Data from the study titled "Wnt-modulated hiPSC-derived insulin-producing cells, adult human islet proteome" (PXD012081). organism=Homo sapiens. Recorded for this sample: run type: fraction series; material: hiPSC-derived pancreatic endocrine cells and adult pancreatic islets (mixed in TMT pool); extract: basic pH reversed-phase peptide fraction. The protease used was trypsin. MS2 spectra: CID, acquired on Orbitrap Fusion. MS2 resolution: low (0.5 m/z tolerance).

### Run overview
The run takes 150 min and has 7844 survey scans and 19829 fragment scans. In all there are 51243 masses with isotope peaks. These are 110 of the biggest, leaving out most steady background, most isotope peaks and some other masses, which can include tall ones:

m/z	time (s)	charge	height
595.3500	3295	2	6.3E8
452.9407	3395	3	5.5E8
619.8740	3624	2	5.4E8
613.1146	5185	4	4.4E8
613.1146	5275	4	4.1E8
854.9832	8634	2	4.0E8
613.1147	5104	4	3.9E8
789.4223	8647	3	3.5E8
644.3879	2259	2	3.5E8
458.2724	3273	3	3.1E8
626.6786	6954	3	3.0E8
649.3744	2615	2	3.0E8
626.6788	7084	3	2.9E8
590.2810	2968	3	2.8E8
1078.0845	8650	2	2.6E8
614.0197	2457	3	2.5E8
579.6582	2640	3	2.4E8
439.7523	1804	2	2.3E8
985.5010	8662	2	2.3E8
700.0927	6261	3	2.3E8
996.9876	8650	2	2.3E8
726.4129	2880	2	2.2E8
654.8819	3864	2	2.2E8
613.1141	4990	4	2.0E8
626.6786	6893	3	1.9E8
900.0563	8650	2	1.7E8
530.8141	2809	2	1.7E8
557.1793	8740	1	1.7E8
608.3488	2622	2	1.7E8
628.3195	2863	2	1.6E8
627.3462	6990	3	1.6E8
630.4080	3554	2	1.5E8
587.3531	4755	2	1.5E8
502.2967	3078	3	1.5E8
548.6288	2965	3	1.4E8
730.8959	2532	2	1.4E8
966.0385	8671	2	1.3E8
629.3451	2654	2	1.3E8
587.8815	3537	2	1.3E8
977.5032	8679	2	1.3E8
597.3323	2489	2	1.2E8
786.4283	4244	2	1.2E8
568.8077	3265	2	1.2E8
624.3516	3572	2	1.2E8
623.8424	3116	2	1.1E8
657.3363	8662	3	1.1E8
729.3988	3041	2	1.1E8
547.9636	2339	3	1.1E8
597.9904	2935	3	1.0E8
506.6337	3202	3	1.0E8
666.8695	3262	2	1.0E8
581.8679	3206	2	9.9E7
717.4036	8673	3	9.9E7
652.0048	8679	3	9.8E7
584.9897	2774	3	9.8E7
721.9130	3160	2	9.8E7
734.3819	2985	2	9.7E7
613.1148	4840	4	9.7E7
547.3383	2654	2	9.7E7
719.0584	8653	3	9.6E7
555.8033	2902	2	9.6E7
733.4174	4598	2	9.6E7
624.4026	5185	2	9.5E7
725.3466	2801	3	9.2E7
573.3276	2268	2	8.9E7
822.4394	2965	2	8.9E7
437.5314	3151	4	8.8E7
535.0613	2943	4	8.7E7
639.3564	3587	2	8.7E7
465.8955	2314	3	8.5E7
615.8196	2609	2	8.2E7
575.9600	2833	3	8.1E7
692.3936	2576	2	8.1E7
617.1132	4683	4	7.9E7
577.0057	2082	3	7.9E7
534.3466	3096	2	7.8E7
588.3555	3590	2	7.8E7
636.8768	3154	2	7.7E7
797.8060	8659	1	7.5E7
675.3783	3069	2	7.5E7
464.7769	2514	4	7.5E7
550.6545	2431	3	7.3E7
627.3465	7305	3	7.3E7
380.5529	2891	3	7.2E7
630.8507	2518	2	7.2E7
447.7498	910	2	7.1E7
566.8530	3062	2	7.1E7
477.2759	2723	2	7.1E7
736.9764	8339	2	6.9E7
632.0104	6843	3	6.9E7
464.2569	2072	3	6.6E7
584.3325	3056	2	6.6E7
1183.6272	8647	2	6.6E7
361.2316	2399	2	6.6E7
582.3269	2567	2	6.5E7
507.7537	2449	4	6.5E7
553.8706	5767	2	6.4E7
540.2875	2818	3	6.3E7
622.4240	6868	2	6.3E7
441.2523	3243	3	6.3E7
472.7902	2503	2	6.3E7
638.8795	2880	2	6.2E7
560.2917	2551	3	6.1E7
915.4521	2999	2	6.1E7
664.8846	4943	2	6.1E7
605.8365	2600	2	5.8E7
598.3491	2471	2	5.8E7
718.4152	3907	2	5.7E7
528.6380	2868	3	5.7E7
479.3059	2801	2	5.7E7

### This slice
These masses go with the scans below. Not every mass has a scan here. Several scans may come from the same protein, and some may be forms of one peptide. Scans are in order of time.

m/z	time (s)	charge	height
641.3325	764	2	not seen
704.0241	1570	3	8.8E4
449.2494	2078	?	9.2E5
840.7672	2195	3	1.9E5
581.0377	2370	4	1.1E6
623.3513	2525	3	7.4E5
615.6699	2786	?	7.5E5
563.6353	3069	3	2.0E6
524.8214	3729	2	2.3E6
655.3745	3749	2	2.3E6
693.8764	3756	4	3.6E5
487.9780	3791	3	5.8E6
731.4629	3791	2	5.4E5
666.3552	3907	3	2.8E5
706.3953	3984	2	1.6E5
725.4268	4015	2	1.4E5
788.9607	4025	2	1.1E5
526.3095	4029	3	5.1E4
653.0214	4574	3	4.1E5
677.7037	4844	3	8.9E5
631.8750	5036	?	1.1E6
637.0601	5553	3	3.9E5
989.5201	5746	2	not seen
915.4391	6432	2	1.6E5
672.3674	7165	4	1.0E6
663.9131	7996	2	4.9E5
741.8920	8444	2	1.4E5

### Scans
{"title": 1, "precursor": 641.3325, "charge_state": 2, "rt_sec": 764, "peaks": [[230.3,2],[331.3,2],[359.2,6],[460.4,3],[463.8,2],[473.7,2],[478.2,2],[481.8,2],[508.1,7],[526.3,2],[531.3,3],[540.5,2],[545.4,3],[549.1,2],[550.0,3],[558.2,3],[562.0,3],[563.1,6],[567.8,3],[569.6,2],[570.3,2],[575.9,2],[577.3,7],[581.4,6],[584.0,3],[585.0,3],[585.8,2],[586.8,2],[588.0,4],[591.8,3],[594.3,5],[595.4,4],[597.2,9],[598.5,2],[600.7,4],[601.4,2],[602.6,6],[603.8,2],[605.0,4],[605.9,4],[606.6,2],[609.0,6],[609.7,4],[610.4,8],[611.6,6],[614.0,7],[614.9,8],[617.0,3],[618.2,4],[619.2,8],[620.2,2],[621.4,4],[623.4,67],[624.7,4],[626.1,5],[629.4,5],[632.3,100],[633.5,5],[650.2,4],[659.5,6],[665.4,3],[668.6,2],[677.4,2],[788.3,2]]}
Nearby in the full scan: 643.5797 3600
Annotation: 508.1 [b2 +(tmt)-M(ox)M], 623.4 [b3 +D], 359.2 [y1-NH3], 632.3 [precursor-H2O++]
ID: (tmt)-M(ox)MDADPK(tmt) (uncertain, 55%); alternatively (tmt)-MM(ox)DADPK(tmt) (outside chance, 25%); alternatively something else (outside chance, 20%)
Too few site-determining ions to place the modification firmly.
Protein: Fer-1-like protein 5 (FER1L5, A0AVI2), if the peptide is right

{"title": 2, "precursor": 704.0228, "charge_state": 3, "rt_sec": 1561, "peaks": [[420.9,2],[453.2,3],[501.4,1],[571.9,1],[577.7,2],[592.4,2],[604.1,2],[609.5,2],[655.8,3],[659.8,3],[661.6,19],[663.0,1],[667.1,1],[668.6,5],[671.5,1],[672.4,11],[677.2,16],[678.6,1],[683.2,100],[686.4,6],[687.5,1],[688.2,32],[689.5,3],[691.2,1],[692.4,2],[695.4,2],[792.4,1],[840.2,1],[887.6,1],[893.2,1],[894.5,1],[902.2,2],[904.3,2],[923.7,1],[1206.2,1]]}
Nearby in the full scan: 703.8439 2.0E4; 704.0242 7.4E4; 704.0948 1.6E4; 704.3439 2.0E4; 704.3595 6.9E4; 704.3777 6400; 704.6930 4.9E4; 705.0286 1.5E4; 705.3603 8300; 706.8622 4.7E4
Annotation: 592.4 [y5], 904.3 [b6], 453.2 [b6++], 609.5 [b9++ +PSE], 659.8 [b10++ +T], 688.2 [b4-NH3], 677.2 [a4]
ID: (tmt)-RM(ox)TAAQPSETTVGNM(ox)VR (probable, 90%)
Protein: Translation initiation factor eIF2B subunit beta (EIF2B2, P49770)

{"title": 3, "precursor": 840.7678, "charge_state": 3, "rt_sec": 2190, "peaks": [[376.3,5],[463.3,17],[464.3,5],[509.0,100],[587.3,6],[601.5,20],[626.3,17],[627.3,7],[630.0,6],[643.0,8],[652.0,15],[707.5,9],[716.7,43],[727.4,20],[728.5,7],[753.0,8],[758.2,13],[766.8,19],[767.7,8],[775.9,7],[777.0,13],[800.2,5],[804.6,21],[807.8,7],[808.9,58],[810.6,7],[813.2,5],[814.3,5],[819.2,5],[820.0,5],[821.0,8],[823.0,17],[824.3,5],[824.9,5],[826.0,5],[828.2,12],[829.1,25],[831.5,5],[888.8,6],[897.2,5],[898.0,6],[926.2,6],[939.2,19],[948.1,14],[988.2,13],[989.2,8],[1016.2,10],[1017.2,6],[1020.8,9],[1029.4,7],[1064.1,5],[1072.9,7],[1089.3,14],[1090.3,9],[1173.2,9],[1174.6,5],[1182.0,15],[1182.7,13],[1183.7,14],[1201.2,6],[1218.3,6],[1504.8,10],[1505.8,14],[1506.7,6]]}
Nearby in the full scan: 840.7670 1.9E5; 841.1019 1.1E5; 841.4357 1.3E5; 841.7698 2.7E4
Annotation: 376.3 [y1 +K(tmt)], 463.3 [y2 +S], 626.3 [y3 +Y], 727.4 [y4 +T], 828.2 [y5 +T], 988.2 [y6 +C(cam)], 1089.3 [y7 +T], 1218.3 [y8 +E], 1504.8 [y11 +GQT], 753.0 [y11++], 587.3 [b1 +(tmt)-K(tmt)], 509.0 [b5++], 601.5 [b7++ +GQ], 652.0 [b8++ +T], 716.7 [b9++ +E], 766.8 [b10++ +T], 948.1 [b13++ +C(cam)TT], 1029.4 [b14++ +Y], 1072.9 [b15++ +S], 643.0 [b8-H2O++], 707.5 [b9-H2O++], 1064.1 [b15-H2O++], 758.2 [b10-H2O++ or b10-NH3++], 939.2 [b13-H2O++ or b13-NH3++], 1020.8 [b14-H2O++ or b14-NH3++], 464.3 [y2 13C], 627.3 [y3 13C], 728.5 [y4 13C], 989.2 [y6 13C], 1090.3 [y7 13C]
ID: (tmt)-K(tmt)ENADGQTETC(cam)TTYSK(tmt) (secure, 99%)
Protein: Phagosome assembly factor 1 (PHAF1, Q9BSU1)

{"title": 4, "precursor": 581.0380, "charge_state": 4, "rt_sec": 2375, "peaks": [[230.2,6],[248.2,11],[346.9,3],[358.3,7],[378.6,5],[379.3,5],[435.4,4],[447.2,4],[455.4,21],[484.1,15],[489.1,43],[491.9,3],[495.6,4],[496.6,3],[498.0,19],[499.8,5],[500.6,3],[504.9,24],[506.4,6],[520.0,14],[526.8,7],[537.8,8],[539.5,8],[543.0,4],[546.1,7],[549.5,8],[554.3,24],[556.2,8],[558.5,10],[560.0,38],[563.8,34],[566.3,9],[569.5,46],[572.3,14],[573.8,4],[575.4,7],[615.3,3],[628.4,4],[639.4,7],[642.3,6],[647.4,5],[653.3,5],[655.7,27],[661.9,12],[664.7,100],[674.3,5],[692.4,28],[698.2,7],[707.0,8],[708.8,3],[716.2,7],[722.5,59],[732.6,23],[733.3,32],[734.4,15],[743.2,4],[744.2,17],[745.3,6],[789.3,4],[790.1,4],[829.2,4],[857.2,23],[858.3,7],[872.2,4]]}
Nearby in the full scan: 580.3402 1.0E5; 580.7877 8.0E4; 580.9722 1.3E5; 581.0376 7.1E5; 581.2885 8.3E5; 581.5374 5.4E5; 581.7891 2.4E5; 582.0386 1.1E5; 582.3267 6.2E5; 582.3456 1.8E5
Annotation: none
ID: no confident match

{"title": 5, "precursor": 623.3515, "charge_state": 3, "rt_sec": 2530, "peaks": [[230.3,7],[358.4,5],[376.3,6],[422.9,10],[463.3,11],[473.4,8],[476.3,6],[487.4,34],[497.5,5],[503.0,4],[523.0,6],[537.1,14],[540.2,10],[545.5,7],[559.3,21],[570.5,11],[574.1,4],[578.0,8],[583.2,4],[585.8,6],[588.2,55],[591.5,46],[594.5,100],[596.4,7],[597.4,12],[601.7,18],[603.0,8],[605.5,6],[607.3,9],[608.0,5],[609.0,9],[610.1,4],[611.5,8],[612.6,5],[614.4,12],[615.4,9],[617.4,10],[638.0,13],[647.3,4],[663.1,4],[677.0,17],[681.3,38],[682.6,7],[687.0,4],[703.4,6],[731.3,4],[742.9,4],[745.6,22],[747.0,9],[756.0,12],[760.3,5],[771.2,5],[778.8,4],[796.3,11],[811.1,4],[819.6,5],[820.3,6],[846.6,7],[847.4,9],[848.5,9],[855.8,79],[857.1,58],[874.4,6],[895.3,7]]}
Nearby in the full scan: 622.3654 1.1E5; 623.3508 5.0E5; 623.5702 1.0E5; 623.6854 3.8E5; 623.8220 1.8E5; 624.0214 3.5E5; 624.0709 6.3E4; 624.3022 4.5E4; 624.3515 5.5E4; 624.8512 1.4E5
Annotation: 376.3 [y1 +K(tmt)], 463.3 [y2 +S], 681.3 [y4 +SM], 796.3 [y5 +D], 756.0 [y9++], 422.9 [b3++ +(tmt)-QK(tmt)E], 487.4 [b4++ +E], 537.1 [b5++ +V], 638.0 [b7++ +DS], 703.4 [b8++ +M], 594.5 [b6++ or y3], 747.0 [b9++ or y9-H2O++], 617.4 [precursor-H2O+++]
ID: (tmt)-QK(tmt)EEVDSMSK(tmt) (secure, 99%)
Protein: PHD finger protein 3 (PHF3, Q92576)

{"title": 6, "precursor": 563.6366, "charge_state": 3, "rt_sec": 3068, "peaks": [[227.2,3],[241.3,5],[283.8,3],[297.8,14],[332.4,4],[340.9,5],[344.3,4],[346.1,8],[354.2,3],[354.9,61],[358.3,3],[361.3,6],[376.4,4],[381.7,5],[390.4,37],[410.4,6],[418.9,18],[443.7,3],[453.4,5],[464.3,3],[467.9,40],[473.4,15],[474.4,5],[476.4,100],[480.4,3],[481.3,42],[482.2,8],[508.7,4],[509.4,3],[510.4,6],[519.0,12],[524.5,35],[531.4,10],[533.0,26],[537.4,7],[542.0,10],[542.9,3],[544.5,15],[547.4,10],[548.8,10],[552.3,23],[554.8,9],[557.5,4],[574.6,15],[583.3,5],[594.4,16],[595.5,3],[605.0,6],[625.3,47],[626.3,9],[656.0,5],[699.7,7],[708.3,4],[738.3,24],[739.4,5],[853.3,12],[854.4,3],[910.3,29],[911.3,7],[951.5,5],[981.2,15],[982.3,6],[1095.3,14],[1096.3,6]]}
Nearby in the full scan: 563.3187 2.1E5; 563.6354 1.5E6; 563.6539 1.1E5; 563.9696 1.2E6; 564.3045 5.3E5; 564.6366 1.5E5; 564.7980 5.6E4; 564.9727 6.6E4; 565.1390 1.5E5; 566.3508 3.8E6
Annotation: 625.3 [y5], 738.3 [y6 +I], 853.3 [y7 +D], 910.3 [y8 +G], 981.2 [y9 +A], 1095.3 [y10 +N], 605.0 [y11++ +L], 481.3 [b2 +(tmt)-NH], 594.4 [b3 +L], 297.8 [b3++], 354.9 [b4++ +N], 390.4 [b5++ +A], 418.9 [b6++ +G], 951.5 [b7 +D], 476.4 [b7++], 533.0 [b8++ +I], 583.3 [b9++ +T], 524.5 [y4 or b8-NH3++], 574.6 [b9-H2O++ or b9-NH3++], 482.2 [b2 13C], 595.5 [b3 13C], 626.3 [y5 13C], 739.4 [y6 13C], 854.4 [y7 13C], 911.3 [y8 13C], 982.3 [y9 13C], 1096.3 [y10 13C]
ID: (tmt)-NHLNAGDITYSVR (secure, 99%)
Protein: Adhesion G protein-coupled receptor L3 (ADGRL3, Q9HAR2)

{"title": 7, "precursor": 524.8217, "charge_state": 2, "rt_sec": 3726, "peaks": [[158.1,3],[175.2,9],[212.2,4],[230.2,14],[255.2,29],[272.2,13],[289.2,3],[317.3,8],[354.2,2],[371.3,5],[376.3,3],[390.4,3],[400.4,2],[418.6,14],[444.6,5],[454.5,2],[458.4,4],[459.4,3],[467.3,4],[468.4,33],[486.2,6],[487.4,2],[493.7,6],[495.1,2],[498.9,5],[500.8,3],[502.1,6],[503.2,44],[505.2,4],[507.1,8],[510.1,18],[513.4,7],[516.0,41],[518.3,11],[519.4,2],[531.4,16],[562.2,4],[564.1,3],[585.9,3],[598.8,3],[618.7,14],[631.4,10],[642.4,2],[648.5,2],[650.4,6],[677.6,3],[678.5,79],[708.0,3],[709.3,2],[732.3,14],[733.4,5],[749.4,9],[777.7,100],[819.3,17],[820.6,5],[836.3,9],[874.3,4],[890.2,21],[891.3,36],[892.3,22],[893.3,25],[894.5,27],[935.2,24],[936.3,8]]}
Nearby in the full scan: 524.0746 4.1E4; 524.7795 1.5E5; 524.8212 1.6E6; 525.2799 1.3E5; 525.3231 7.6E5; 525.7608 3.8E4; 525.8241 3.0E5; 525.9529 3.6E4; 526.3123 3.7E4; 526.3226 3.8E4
Annotation: 175.2 [y1 +R], 272.2 [y2 +P], 371.3 [y3 +V], 518.3 [y4 +F], 631.4 [y5 +L], 732.3 [y6 +T], 317.3 [b1 +(tmt)-S], 531.4 [b3 +TL], 678.5 [b4 +F], 777.7 [b5 +V], 158.1 [y1-NH3], 255.2 [y2-NH3], 354.2 [y3-NH3], 400.4 [b2-H2O], 513.4 [b3-H2O], 289.2 [a1], 390.4 [a2], 503.2 [a3], 650.4 [a4], 516.0 [precursor-H2O++], 519.4 [y4 13C], 733.4 [y6 13C]
ID: (tmt)-STLFVPR (secure, 99%)
Protein: Xaa-Pro dipeptidase (PEPD, P12955)

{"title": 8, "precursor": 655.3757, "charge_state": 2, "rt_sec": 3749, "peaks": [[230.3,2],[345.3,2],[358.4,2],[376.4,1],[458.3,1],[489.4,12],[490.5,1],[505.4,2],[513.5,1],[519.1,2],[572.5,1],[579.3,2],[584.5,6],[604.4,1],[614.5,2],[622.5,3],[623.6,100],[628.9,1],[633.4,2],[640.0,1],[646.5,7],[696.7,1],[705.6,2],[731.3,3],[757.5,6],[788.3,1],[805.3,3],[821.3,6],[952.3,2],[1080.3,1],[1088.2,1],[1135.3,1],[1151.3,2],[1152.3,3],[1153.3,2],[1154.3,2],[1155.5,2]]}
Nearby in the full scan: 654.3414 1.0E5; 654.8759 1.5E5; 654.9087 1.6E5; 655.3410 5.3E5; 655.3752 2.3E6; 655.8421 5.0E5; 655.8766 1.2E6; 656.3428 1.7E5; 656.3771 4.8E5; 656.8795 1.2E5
Annotation: 489.4 [y2 +LK(tmt)], 345.3 [b1 +(tmt)-D], 821.3 [b5], 358.4 [y1-H2O], 646.5 [precursor-H2O++], 490.5 [y2 13C]
ID: (tmt)-DLM(ox)TDLK(tmt) (probable, 90%)
Protein: Annexin A6 (ANXA6, P08133)

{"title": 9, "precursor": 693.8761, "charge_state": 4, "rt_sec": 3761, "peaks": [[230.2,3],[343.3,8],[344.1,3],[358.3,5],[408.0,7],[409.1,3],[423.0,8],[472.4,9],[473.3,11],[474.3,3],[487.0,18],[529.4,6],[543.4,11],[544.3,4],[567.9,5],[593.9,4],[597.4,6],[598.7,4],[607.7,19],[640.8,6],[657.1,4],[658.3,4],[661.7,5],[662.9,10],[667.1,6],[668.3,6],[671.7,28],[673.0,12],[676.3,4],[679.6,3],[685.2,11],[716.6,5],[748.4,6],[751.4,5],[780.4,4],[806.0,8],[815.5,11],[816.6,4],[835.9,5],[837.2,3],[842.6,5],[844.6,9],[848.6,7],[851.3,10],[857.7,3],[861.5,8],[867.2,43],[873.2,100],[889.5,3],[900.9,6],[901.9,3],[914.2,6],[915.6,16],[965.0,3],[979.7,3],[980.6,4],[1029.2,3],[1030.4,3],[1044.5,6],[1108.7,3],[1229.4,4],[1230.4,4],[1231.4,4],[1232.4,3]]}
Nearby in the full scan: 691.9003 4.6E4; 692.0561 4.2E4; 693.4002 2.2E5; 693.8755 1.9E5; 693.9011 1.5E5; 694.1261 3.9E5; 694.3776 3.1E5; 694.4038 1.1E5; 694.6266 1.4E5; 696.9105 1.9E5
Annotation: 685.2 [y6], 343.3 [y6++], 716.6 [y12++], 780.4 [y13++ +Q], 900.9 [y15++ +LQ], 965.0 [y16++ +Q], 423.0 [b3++ +(tmt)-QK(tmt)E], 487.0 [b4++ +Q], 543.4 [b5++ +L], 607.7 [b6++ +Q], 671.7 [b7++ +Q], 815.5 [b9++ +C(cam)Q], 851.3 [b10++ +A], 915.6 [b11++ +E], 1044.5 [b13++ +EE], 1108.7 [b15++ +AG], 867.2 [b18+++ +LLR], 597.4 [y5-NH3], 844.6 [y14++ or b3]
ID: (tmt)-QK(tmt)EQLQQC(cam)QAEEEAGLLRR (secure, 99%)
Protein: Serine/threonine-protein kinase TAO2 (TAOK2, Q9UL54)

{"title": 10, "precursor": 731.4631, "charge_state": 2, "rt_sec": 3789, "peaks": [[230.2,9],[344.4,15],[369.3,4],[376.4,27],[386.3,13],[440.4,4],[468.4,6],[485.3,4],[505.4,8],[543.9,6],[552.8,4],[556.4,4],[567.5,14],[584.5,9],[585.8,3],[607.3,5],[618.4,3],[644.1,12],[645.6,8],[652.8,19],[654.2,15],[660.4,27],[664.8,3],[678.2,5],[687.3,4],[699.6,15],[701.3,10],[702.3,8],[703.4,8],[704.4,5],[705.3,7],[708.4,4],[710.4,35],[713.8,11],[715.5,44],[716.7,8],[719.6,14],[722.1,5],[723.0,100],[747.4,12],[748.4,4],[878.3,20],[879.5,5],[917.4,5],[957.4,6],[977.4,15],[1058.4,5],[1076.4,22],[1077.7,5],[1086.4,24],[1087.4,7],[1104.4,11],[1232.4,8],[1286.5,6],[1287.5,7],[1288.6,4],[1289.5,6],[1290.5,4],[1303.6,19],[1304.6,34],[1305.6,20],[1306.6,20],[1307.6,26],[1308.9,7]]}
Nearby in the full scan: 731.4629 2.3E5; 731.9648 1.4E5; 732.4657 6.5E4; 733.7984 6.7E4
Annotation: 376.4 [y1 +K(tmt)], 505.4 [y2 +E], 618.4 [y3 +L], 715.5 [y4 +P], 878.3 [y5 +Y], 977.4 [y6 +V], 1076.4 [y7 +V], 386.3 [b1 +(tmt)-R], 485.3 [b2 +V], 584.5 [b3 +V], 747.4 [b4 +Y], 957.4 [b6 +PL], 1086.4 [b7 +E], 567.5 [b3-NH3], 556.4 [a3], 748.4 [b4 13C], 1087.4 [b7 13C]
ID: (tmt)-RVVYPLEK(tmt) (secure, 99%)
Protein: H/ACA ribonucleoprotein complex subunit DKC1 (DKC1, O60832)

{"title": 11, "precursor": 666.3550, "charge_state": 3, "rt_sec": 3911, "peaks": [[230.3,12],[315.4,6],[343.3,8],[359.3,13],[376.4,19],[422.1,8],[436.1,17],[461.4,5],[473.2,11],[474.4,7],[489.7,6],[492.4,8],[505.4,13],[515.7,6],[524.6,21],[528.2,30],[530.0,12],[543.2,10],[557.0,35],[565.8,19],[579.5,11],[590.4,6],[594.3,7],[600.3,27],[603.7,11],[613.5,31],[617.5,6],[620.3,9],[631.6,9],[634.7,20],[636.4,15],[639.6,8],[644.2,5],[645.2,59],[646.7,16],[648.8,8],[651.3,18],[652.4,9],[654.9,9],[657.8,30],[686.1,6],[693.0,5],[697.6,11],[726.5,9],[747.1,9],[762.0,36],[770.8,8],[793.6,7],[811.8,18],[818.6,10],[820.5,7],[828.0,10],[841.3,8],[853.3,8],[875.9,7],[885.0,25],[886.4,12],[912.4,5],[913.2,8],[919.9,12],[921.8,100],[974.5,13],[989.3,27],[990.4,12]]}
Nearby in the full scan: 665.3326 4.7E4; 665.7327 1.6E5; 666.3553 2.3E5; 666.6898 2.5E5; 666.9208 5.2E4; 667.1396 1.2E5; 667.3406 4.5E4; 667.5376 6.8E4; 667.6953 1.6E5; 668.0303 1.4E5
Annotation: 376.4 [y1 +K(tmt)], 505.4 [y2 +E], 693.0 [y9++], 613.5 [b3 +(tmt)-NLR], 436.1 [b5++ +QE], 492.4 [b6++ +L], 557.0 [b7++ +E], 747.1 [b10++ +GC(cam)Y], 811.8 [b11++ +E], 359.3 [y1-NH3], 762.0 [y10-H2O++]
ID: (tmt)-NLRQELEGC(cam)YEK(tmt) (secure, 99%)
Protein: Angiomotin (AMOT, Q4VCS5)

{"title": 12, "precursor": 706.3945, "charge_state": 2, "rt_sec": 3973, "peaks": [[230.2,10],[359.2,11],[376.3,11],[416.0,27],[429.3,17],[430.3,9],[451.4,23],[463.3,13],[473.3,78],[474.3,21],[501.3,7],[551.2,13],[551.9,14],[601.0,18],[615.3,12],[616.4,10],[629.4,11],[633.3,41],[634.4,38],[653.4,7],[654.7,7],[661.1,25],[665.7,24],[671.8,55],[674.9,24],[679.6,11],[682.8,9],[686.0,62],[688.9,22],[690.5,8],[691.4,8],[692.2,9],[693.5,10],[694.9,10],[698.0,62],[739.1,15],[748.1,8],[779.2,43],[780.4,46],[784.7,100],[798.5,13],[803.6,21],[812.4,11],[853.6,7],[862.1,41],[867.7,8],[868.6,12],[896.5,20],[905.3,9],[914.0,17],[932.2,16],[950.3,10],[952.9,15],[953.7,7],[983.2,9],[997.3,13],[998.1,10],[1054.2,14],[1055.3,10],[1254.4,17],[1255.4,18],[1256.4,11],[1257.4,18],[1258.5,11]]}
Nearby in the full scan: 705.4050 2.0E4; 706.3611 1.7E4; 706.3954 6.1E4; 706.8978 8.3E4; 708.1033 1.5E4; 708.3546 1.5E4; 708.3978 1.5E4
Annotation: 376.3 [y1 +K(tmt)], 463.3 [y2 +S], 633.3 [y4 +GI], 359.2 [b1 +(tmt)-E], 779.2 [b5]
ID: (tmt)-EASFDGISK(tmt) (favoured, 65%); alternatively something else (outside chance, 35%)
Protein: Xaa-Pro dipeptidase (PEPD, P12955), if the peptide is right

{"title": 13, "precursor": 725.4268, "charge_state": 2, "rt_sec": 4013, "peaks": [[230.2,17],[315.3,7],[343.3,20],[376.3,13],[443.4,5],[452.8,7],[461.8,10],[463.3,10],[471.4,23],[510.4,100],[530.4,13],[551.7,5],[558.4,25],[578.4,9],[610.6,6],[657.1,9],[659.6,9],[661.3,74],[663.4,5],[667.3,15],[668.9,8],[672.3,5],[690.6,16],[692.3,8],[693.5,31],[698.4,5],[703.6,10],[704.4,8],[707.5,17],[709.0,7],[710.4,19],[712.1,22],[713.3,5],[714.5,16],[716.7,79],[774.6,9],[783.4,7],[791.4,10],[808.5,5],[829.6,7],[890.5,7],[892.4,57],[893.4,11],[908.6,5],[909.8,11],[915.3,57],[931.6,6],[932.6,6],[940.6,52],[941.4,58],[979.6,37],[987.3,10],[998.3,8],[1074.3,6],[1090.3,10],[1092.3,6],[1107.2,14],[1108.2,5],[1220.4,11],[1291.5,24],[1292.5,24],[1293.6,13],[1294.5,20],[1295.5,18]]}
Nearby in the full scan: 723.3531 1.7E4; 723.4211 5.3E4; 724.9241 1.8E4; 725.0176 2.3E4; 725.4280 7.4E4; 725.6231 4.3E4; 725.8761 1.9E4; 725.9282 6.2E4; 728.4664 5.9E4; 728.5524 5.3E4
Annotation: 376.3 [y1 +K(tmt)], 463.3 [y2 +S], 610.6 [y3 +F], 667.3 [y4 +G], 892.4 [y6 +PQ], 979.6 [y7 +S], 343.3 [b1 +(tmt)-L], 471.4 [b2 +Q], 558.4 [b3 +S], 783.4 [b5 +PQ], 315.3 [a1], 443.4 [a2], 530.4 [a3], 716.7 [precursor-H2O++], 893.4 [y6 13C]
ID: (tmt)-LQSPQGFSK(tmt) (secure, 99%)
Protein: Mitochondrial S-adenosylmethionine carrier protein (SLC25A26, Q70HW3)

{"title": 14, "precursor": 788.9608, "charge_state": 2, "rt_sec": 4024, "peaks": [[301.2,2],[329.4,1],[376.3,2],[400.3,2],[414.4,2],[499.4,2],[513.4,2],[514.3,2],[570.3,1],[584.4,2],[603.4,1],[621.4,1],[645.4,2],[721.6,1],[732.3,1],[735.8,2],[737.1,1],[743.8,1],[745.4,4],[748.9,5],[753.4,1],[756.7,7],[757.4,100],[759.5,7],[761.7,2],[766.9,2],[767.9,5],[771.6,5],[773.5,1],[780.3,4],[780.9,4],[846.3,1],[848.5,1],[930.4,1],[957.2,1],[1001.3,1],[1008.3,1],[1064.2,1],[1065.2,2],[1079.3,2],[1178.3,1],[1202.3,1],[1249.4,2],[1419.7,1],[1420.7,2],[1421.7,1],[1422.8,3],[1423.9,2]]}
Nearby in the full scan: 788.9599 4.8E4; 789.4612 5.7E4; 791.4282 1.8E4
Annotation: 376.3 [y1 +K(tmt)], 414.4 [b2 +(tmt)-AL], 513.4 [b3 +V]
ID: (tmt)-ALVAM(ox)NENLK(tmt) (probable, 90%)
Protein: Coiled-coil domain-containing protein 93 (CCDC93, Q567U6)

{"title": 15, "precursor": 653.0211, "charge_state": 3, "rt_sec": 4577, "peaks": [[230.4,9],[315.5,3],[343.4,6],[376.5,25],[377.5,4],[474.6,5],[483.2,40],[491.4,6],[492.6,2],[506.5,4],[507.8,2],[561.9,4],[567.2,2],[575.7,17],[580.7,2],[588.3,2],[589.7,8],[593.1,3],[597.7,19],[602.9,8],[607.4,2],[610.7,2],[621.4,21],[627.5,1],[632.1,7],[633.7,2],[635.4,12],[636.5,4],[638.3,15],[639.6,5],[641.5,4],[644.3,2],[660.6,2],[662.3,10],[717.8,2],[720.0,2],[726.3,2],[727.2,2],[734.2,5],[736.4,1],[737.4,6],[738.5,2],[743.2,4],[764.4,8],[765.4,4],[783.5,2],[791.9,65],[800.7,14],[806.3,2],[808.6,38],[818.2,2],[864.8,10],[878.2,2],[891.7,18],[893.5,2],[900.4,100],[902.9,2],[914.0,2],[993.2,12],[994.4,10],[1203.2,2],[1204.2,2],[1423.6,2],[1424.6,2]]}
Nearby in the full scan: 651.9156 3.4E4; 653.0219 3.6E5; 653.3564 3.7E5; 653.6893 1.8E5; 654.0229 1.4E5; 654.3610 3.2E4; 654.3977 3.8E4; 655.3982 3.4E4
Annotation: 376.5 [y1 +K(tmt)], 491.4 [y2 +D], 638.3 [y3 +F], 737.4 [y4 +V], 808.6 [y5 +A], 483.2 [y6++ +R], 597.7 [y8++ +ND], 662.3 [y9++ +E], 726.3 [y10++ +E], 343.4 [b1 +(tmt)-I], 506.5 [b2 +Y], 635.4 [b3 +E], 764.4 [b4 +E], 575.7 [b7++ +NDR], 734.2 [b10++ +AVF], 791.9 [b11++ +D], 621.4 [y3-NH3], 377.5 [y1 13C], 636.5 [b3 13C], 738.5 [y4 13C], 765.4 [b4 13C]
ID: (tmt)-IYEENDRAVFDK(tmt) (secure, 99%)
Protein: Secretogranin-3 (SCG3, Q8WXD2)

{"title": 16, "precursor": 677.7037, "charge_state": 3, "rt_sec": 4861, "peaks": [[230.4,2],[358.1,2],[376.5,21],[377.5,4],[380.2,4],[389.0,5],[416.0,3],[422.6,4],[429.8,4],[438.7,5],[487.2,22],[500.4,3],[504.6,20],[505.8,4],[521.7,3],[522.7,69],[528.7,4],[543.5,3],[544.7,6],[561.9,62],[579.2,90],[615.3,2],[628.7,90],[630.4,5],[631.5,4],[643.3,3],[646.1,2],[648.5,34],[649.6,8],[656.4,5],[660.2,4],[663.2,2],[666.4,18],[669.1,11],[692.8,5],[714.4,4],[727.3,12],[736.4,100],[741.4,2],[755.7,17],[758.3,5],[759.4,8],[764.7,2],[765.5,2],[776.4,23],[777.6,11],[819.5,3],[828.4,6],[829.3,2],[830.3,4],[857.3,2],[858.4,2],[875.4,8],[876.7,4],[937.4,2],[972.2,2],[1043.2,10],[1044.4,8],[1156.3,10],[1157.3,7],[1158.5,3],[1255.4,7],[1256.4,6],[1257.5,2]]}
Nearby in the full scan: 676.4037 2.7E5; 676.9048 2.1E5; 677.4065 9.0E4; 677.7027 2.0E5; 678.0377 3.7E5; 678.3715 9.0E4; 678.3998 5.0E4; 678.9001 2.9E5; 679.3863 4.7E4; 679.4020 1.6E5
Annotation: 376.5 [y1 +K(tmt)], 648.5 [y4 +SGQ], 776.4 [y5 +Q], 875.4 [y6 +V], 487.2 [b2 +(tmt)-C(cam)P], 615.3 [b3 +Q], 714.4 [b4 +V], 972.2 [b6 +EE], 1043.2 [b7 +A], 522.7 [b7++], 1156.3 [b8 +I], 579.2 [b8++], 628.7 [b9++ +V], 736.4 [b11++ +QS], 828.4 [b13++ +GQ], 630.4 [y4-H2O], 758.3 [y5-H2O], 759.4 [y5-NH3], 727.3 [b11-H2O++ or b11-NH3++], 755.7 [b12-H2O++ or b12-NH3++], 377.5 [y1 13C], 649.6 [y4 13C], 1157.3 [b8 13C]
ID: (tmt)-C(cam)PQVEEAIVQSGQK(tmt) (secure, 99%)
Protein: Guanine nucleotide-binding protein-like 3 (GNL3, Q9BVP2)

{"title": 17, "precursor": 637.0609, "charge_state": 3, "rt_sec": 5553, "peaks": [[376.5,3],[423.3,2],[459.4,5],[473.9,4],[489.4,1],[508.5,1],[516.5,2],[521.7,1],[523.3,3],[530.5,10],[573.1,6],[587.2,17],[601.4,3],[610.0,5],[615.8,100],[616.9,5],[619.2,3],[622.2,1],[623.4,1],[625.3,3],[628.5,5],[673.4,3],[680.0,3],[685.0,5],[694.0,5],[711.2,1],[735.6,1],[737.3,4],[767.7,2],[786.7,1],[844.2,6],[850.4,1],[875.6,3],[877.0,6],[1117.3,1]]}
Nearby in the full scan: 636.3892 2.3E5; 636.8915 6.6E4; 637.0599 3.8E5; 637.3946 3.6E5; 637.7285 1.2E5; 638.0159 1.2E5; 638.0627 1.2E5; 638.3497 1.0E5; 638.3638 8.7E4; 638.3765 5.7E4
Annotation: 376.5 [y1 +K(tmt)], 523.3 [y2 +M(ox)], 737.3 [y4 +TI], 530.5 [b5++], 587.2 [b6++ +I], 694.0 [b8++ +TI], 628.5 [b7-H2O++], 685.0 [b8-H2O++]
ID: (tmt)-EK(tmt)ETLITIM(ox)K(tmt) (secure, 99%)
Protein: Secretogranin-3 (SCG3, Q8WXD2)

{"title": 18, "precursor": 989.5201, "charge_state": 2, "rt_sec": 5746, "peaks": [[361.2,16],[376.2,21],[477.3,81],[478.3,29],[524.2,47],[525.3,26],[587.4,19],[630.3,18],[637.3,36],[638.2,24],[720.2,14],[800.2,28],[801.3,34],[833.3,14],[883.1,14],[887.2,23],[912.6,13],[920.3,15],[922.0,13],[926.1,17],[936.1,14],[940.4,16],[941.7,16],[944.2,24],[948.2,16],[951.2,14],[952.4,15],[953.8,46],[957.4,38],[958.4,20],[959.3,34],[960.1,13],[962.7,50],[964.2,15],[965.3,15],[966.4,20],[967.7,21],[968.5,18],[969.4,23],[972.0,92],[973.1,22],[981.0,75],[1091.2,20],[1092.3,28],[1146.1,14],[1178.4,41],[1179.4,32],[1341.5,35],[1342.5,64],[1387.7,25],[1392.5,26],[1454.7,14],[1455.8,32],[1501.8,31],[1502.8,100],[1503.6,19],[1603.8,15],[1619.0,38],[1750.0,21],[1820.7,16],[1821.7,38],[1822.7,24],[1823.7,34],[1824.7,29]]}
Annotation: 376.2 [y1 +K(tmt)], 477.3 [y2 +T], 720.2 [y4 +QD], 833.3 [y5 +L], 920.3 [y6 +S], 1178.4 [y9 +SGN], 1341.5 [y10 +Y], 1454.7 [y11 +I], 361.2 [b1 +(tmt)-M], 524.2 [b2 +Y], 637.3 [b3 +I], 800.2 [b4 +Y], 887.2 [b5 +S], 944.2 [b6 +G], 1501.8 [b11], 478.3 [y2 13C], 1179.4 [y9 13C]
ID: (tmt)-MYIYSGNSLQDTK(tmt) (secure, 99%)
Protein: Phagosome assembly factor 1 (PHAF1, Q9BSU1)

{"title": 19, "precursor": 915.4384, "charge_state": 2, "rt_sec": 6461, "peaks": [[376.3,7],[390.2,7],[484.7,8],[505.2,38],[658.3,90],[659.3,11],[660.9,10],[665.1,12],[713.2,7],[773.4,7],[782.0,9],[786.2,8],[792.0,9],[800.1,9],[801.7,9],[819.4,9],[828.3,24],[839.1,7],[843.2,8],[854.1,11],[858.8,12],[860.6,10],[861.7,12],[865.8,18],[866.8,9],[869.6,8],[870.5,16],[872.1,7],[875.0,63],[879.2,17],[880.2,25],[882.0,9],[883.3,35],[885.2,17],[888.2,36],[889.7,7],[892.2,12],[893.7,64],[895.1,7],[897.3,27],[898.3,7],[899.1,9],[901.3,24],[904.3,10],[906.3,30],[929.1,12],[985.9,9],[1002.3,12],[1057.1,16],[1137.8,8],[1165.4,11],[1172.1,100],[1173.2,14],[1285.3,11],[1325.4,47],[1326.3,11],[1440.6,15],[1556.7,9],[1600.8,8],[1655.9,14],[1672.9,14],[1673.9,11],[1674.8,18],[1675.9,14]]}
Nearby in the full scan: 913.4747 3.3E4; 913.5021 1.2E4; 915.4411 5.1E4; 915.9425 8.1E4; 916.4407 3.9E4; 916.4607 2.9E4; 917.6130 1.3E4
Annotation: 658.3 [y6], 773.4 [y7 +D], 1002.3 [y10 +TGA], 1165.4 [y11 +Y], 1325.4 [y12 +C(cam)], 1440.6 [y13 +D], 390.2 [b1 +(tmt)-C(cam)], 505.2 [b2 +D], 665.1 [b3 +C(cam)], 828.3 [b4 +Y], 929.1 [b5 +T], 1057.1 [b7 +GA], 1172.1 [b8 +D], 1285.3 [b9 +L], 1556.7 [b12 +SAL], 1655.9 [b13 +V], 800.1 [a4], 901.3 [y9 or a5], 906.3 [precursor-H2O++], 659.3 [y6 13C], 1173.2 [b8 13C], 1326.3 [y12 13C]
ID: (tmt)-C(cam)DC(cam)YTGADLSALVR (secure, 99%)
Protein: Nuclear valosin-containing protein-like (NVL, O15381)

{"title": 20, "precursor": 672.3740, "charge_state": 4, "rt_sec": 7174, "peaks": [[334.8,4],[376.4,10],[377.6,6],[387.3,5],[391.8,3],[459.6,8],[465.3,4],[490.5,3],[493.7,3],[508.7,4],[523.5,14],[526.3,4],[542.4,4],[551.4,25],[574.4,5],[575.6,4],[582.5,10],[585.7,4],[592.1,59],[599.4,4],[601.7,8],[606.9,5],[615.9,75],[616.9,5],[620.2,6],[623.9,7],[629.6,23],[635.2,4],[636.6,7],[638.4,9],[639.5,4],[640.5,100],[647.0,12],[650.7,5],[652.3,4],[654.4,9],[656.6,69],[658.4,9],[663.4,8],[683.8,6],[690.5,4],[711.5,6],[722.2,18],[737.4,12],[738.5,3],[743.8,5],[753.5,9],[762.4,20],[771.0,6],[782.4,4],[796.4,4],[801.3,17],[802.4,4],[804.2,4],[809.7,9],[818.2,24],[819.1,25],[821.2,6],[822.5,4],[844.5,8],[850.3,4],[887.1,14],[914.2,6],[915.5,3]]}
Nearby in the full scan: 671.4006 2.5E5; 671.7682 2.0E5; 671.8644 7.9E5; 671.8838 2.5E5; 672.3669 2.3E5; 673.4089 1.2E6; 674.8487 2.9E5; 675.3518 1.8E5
Annotation: 376.4 [y1 +K(tmt)], 523.5 [y2 +M(ox)], 638.4 [y3 +D], 801.3 [y4 +Y], 647.0 [b8++], 711.5 [b9++ +E], 762.4 [b10++ +T], 887.1 [b12++ +IH], 592.1 [b12+++], 629.6 [b13+++ +I], 809.7 [b11-H2O++], 639.5 [y3 13C], 802.4 [y4 13C]
ID: (tmt)-FVVTGSK(tmt)DETIHIYDM(ox)K(tmt) (secure, 99%)
Protein: p21-activated protein kinase-interacting protein 1 (PAK1IP1, Q9NWT1)

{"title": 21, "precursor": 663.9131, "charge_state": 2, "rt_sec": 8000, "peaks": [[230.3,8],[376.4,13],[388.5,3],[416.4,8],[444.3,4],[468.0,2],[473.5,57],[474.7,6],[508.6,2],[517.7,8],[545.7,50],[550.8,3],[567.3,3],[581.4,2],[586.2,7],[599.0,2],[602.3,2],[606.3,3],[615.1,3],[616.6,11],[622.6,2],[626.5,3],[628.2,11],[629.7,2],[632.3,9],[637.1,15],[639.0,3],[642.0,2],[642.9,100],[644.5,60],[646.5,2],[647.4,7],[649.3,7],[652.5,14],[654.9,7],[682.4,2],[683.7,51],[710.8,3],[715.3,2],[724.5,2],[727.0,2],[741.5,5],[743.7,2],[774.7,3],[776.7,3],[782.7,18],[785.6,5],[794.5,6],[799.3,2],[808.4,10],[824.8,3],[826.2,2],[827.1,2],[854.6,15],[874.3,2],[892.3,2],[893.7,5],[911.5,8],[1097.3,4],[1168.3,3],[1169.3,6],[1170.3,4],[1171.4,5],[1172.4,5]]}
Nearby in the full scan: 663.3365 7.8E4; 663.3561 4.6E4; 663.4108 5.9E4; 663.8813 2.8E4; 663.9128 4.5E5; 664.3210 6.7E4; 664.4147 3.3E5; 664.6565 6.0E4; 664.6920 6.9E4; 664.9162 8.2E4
Annotation: 376.4 [y1 +K(tmt)], 473.5 [y2 +P], 683.7 [y4 +PL], 782.7 [y5 +V], 911.5 [y6 +E], 416.4 [b1 +(tmt)-W], 545.7 [b2 +E], 644.5 [b3 +V], 741.5 [b4 +P], 854.6 [b5 +L], 893.7 [y6-H2O], 626.5 [b3-H2O], 388.5 [a1], 616.6 [a3]
ID: (tmt)-WEVPLPK(tmt) (secure, 99%)
Protein: Ribosome biogenesis protein NSA2 homolog (NSA2, O95478)

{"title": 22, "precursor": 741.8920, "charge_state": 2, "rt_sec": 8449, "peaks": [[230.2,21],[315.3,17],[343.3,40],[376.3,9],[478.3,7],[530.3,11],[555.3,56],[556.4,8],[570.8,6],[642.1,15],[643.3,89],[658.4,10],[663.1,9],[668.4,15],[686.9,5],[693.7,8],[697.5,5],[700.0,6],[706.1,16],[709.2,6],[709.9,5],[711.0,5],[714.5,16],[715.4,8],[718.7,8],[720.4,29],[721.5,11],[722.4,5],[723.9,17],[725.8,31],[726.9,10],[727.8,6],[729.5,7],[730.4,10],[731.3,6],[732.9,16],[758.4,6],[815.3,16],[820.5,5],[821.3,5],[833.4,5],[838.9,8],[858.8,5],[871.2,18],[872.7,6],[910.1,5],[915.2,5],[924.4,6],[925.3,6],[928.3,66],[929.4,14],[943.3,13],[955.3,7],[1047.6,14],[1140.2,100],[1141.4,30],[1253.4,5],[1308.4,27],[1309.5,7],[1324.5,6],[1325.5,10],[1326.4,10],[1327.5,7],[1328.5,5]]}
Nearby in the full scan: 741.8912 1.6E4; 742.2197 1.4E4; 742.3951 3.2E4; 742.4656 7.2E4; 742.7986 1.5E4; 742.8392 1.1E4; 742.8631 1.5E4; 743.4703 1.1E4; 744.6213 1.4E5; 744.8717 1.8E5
Annotation: 928.3 [y7], 1140.2 [y9 +PD], 570.8 [y9++], 343.3 [b1 +(tmt)-L], 555.3 [b3 +PD], 668.4 [b4 +I], 943.3 [b6 +FQ], 1308.4 [b9 +SYD], 315.3 [a1], 815.3 [y6 or b5], 732.9 [precursor-H2O++], 556.4 [b3 13C], 929.4 [y7 13C], 1141.4 [y9 13C], 1309.5 [b9 13C]
ID: (tmt)-LPDIFQSYDR (secure, 98%)
Protein: Protein FAM91A1 (FAM91A1, Q658Y4) (or a close relative)

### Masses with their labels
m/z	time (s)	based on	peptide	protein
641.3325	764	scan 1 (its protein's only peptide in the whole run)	(tmt)-M(ox)MDADPK(tmt) (uncertain)	FER1L5, if the peptide is right (rests on one peptide)
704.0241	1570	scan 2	(tmt)-RM(ox)TAAQPSETTVGNM(ox)VR	EIF2B2
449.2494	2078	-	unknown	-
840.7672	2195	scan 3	(tmt)-K(tmt)ENADGQTETC(cam)TTYSK(tmt)	PHAF1
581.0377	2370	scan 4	unknown	-
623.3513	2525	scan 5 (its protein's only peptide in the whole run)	(tmt)-QK(tmt)EEVDSMSK(tmt)	PHF3 (rests on one peptide)
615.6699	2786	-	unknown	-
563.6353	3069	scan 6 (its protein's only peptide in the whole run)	(tmt)-NHLNAGDITYSVR	ADGRL3 (rests on one peptide)
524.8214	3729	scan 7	(tmt)-STLFVPR	PEPD
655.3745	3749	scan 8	(tmt)-DLM(ox)TDLK(tmt)	ANXA6
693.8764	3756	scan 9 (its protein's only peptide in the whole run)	(tmt)-QK(tmt)EQLQQC(cam)QAEEEAGLLRR	TAOK2 (rests on one peptide)
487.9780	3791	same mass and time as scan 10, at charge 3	(tmt)-RVVYPLEK(tmt)	DKC1
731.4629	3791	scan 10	(tmt)-RVVYPLEK(tmt)	DKC1
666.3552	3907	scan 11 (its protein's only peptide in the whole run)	(tmt)-NLRQELEGC(cam)YEK(tmt)	AMOT (rests on one peptide)
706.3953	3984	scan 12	(tmt)-EASFDGISK(tmt) (uncertain)	PEPD, if the peptide is right
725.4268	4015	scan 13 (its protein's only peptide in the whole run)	(tmt)-LQSPQGFSK(tmt)	SLC25A26 (rests on one peptide)
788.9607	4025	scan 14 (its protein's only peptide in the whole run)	(tmt)-ALVAM(ox)NENLK(tmt)	CCDC93 (rests on one peptide)
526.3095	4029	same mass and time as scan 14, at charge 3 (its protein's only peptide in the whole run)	(tmt)-ALVAM(ox)NENLK(tmt)	CCDC93 (rests on one peptide)
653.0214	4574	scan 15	(tmt)-IYEENDRAVFDK(tmt)	SCG3
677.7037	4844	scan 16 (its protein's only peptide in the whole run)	(tmt)-C(cam)PQVEEAIVQSGQK(tmt)	GNL3 (rests on one peptide)
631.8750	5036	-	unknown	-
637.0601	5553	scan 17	(tmt)-EK(tmt)ETLITIM(ox)K(tmt)	SCG3
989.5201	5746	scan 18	(tmt)-MYIYSGNSLQDTK(tmt)	PHAF1
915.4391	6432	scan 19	(tmt)-C(cam)DC(cam)YTGADLSALVR	NVL
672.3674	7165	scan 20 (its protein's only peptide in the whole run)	(tmt)-FVVTGSK(tmt)DETIHIYDM(ox)K(tmt)	PAK1IP1 (rests on one peptide)
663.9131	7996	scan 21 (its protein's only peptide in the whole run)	(tmt)-WEVPLPK(tmt)	NSA2 (rests on one peptide)
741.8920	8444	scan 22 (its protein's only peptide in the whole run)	(tmt)-LPDIFQSYDR	FAM91A1 (or a close relative) (rests on one peptide)

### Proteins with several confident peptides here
- Scans 3 and 18: 2 peptides of Phagosome assembly factor 1 (PHAF1, Q9BSU1). These scans cover residues 171-183 and 335-350 of its 422 residues.
- Scans 15 and 17: 2 peptides of Secretogranin-3 (SCG3, Q8WXD2). These scans cover residues 159-170 and 295-304 of its 468 residues.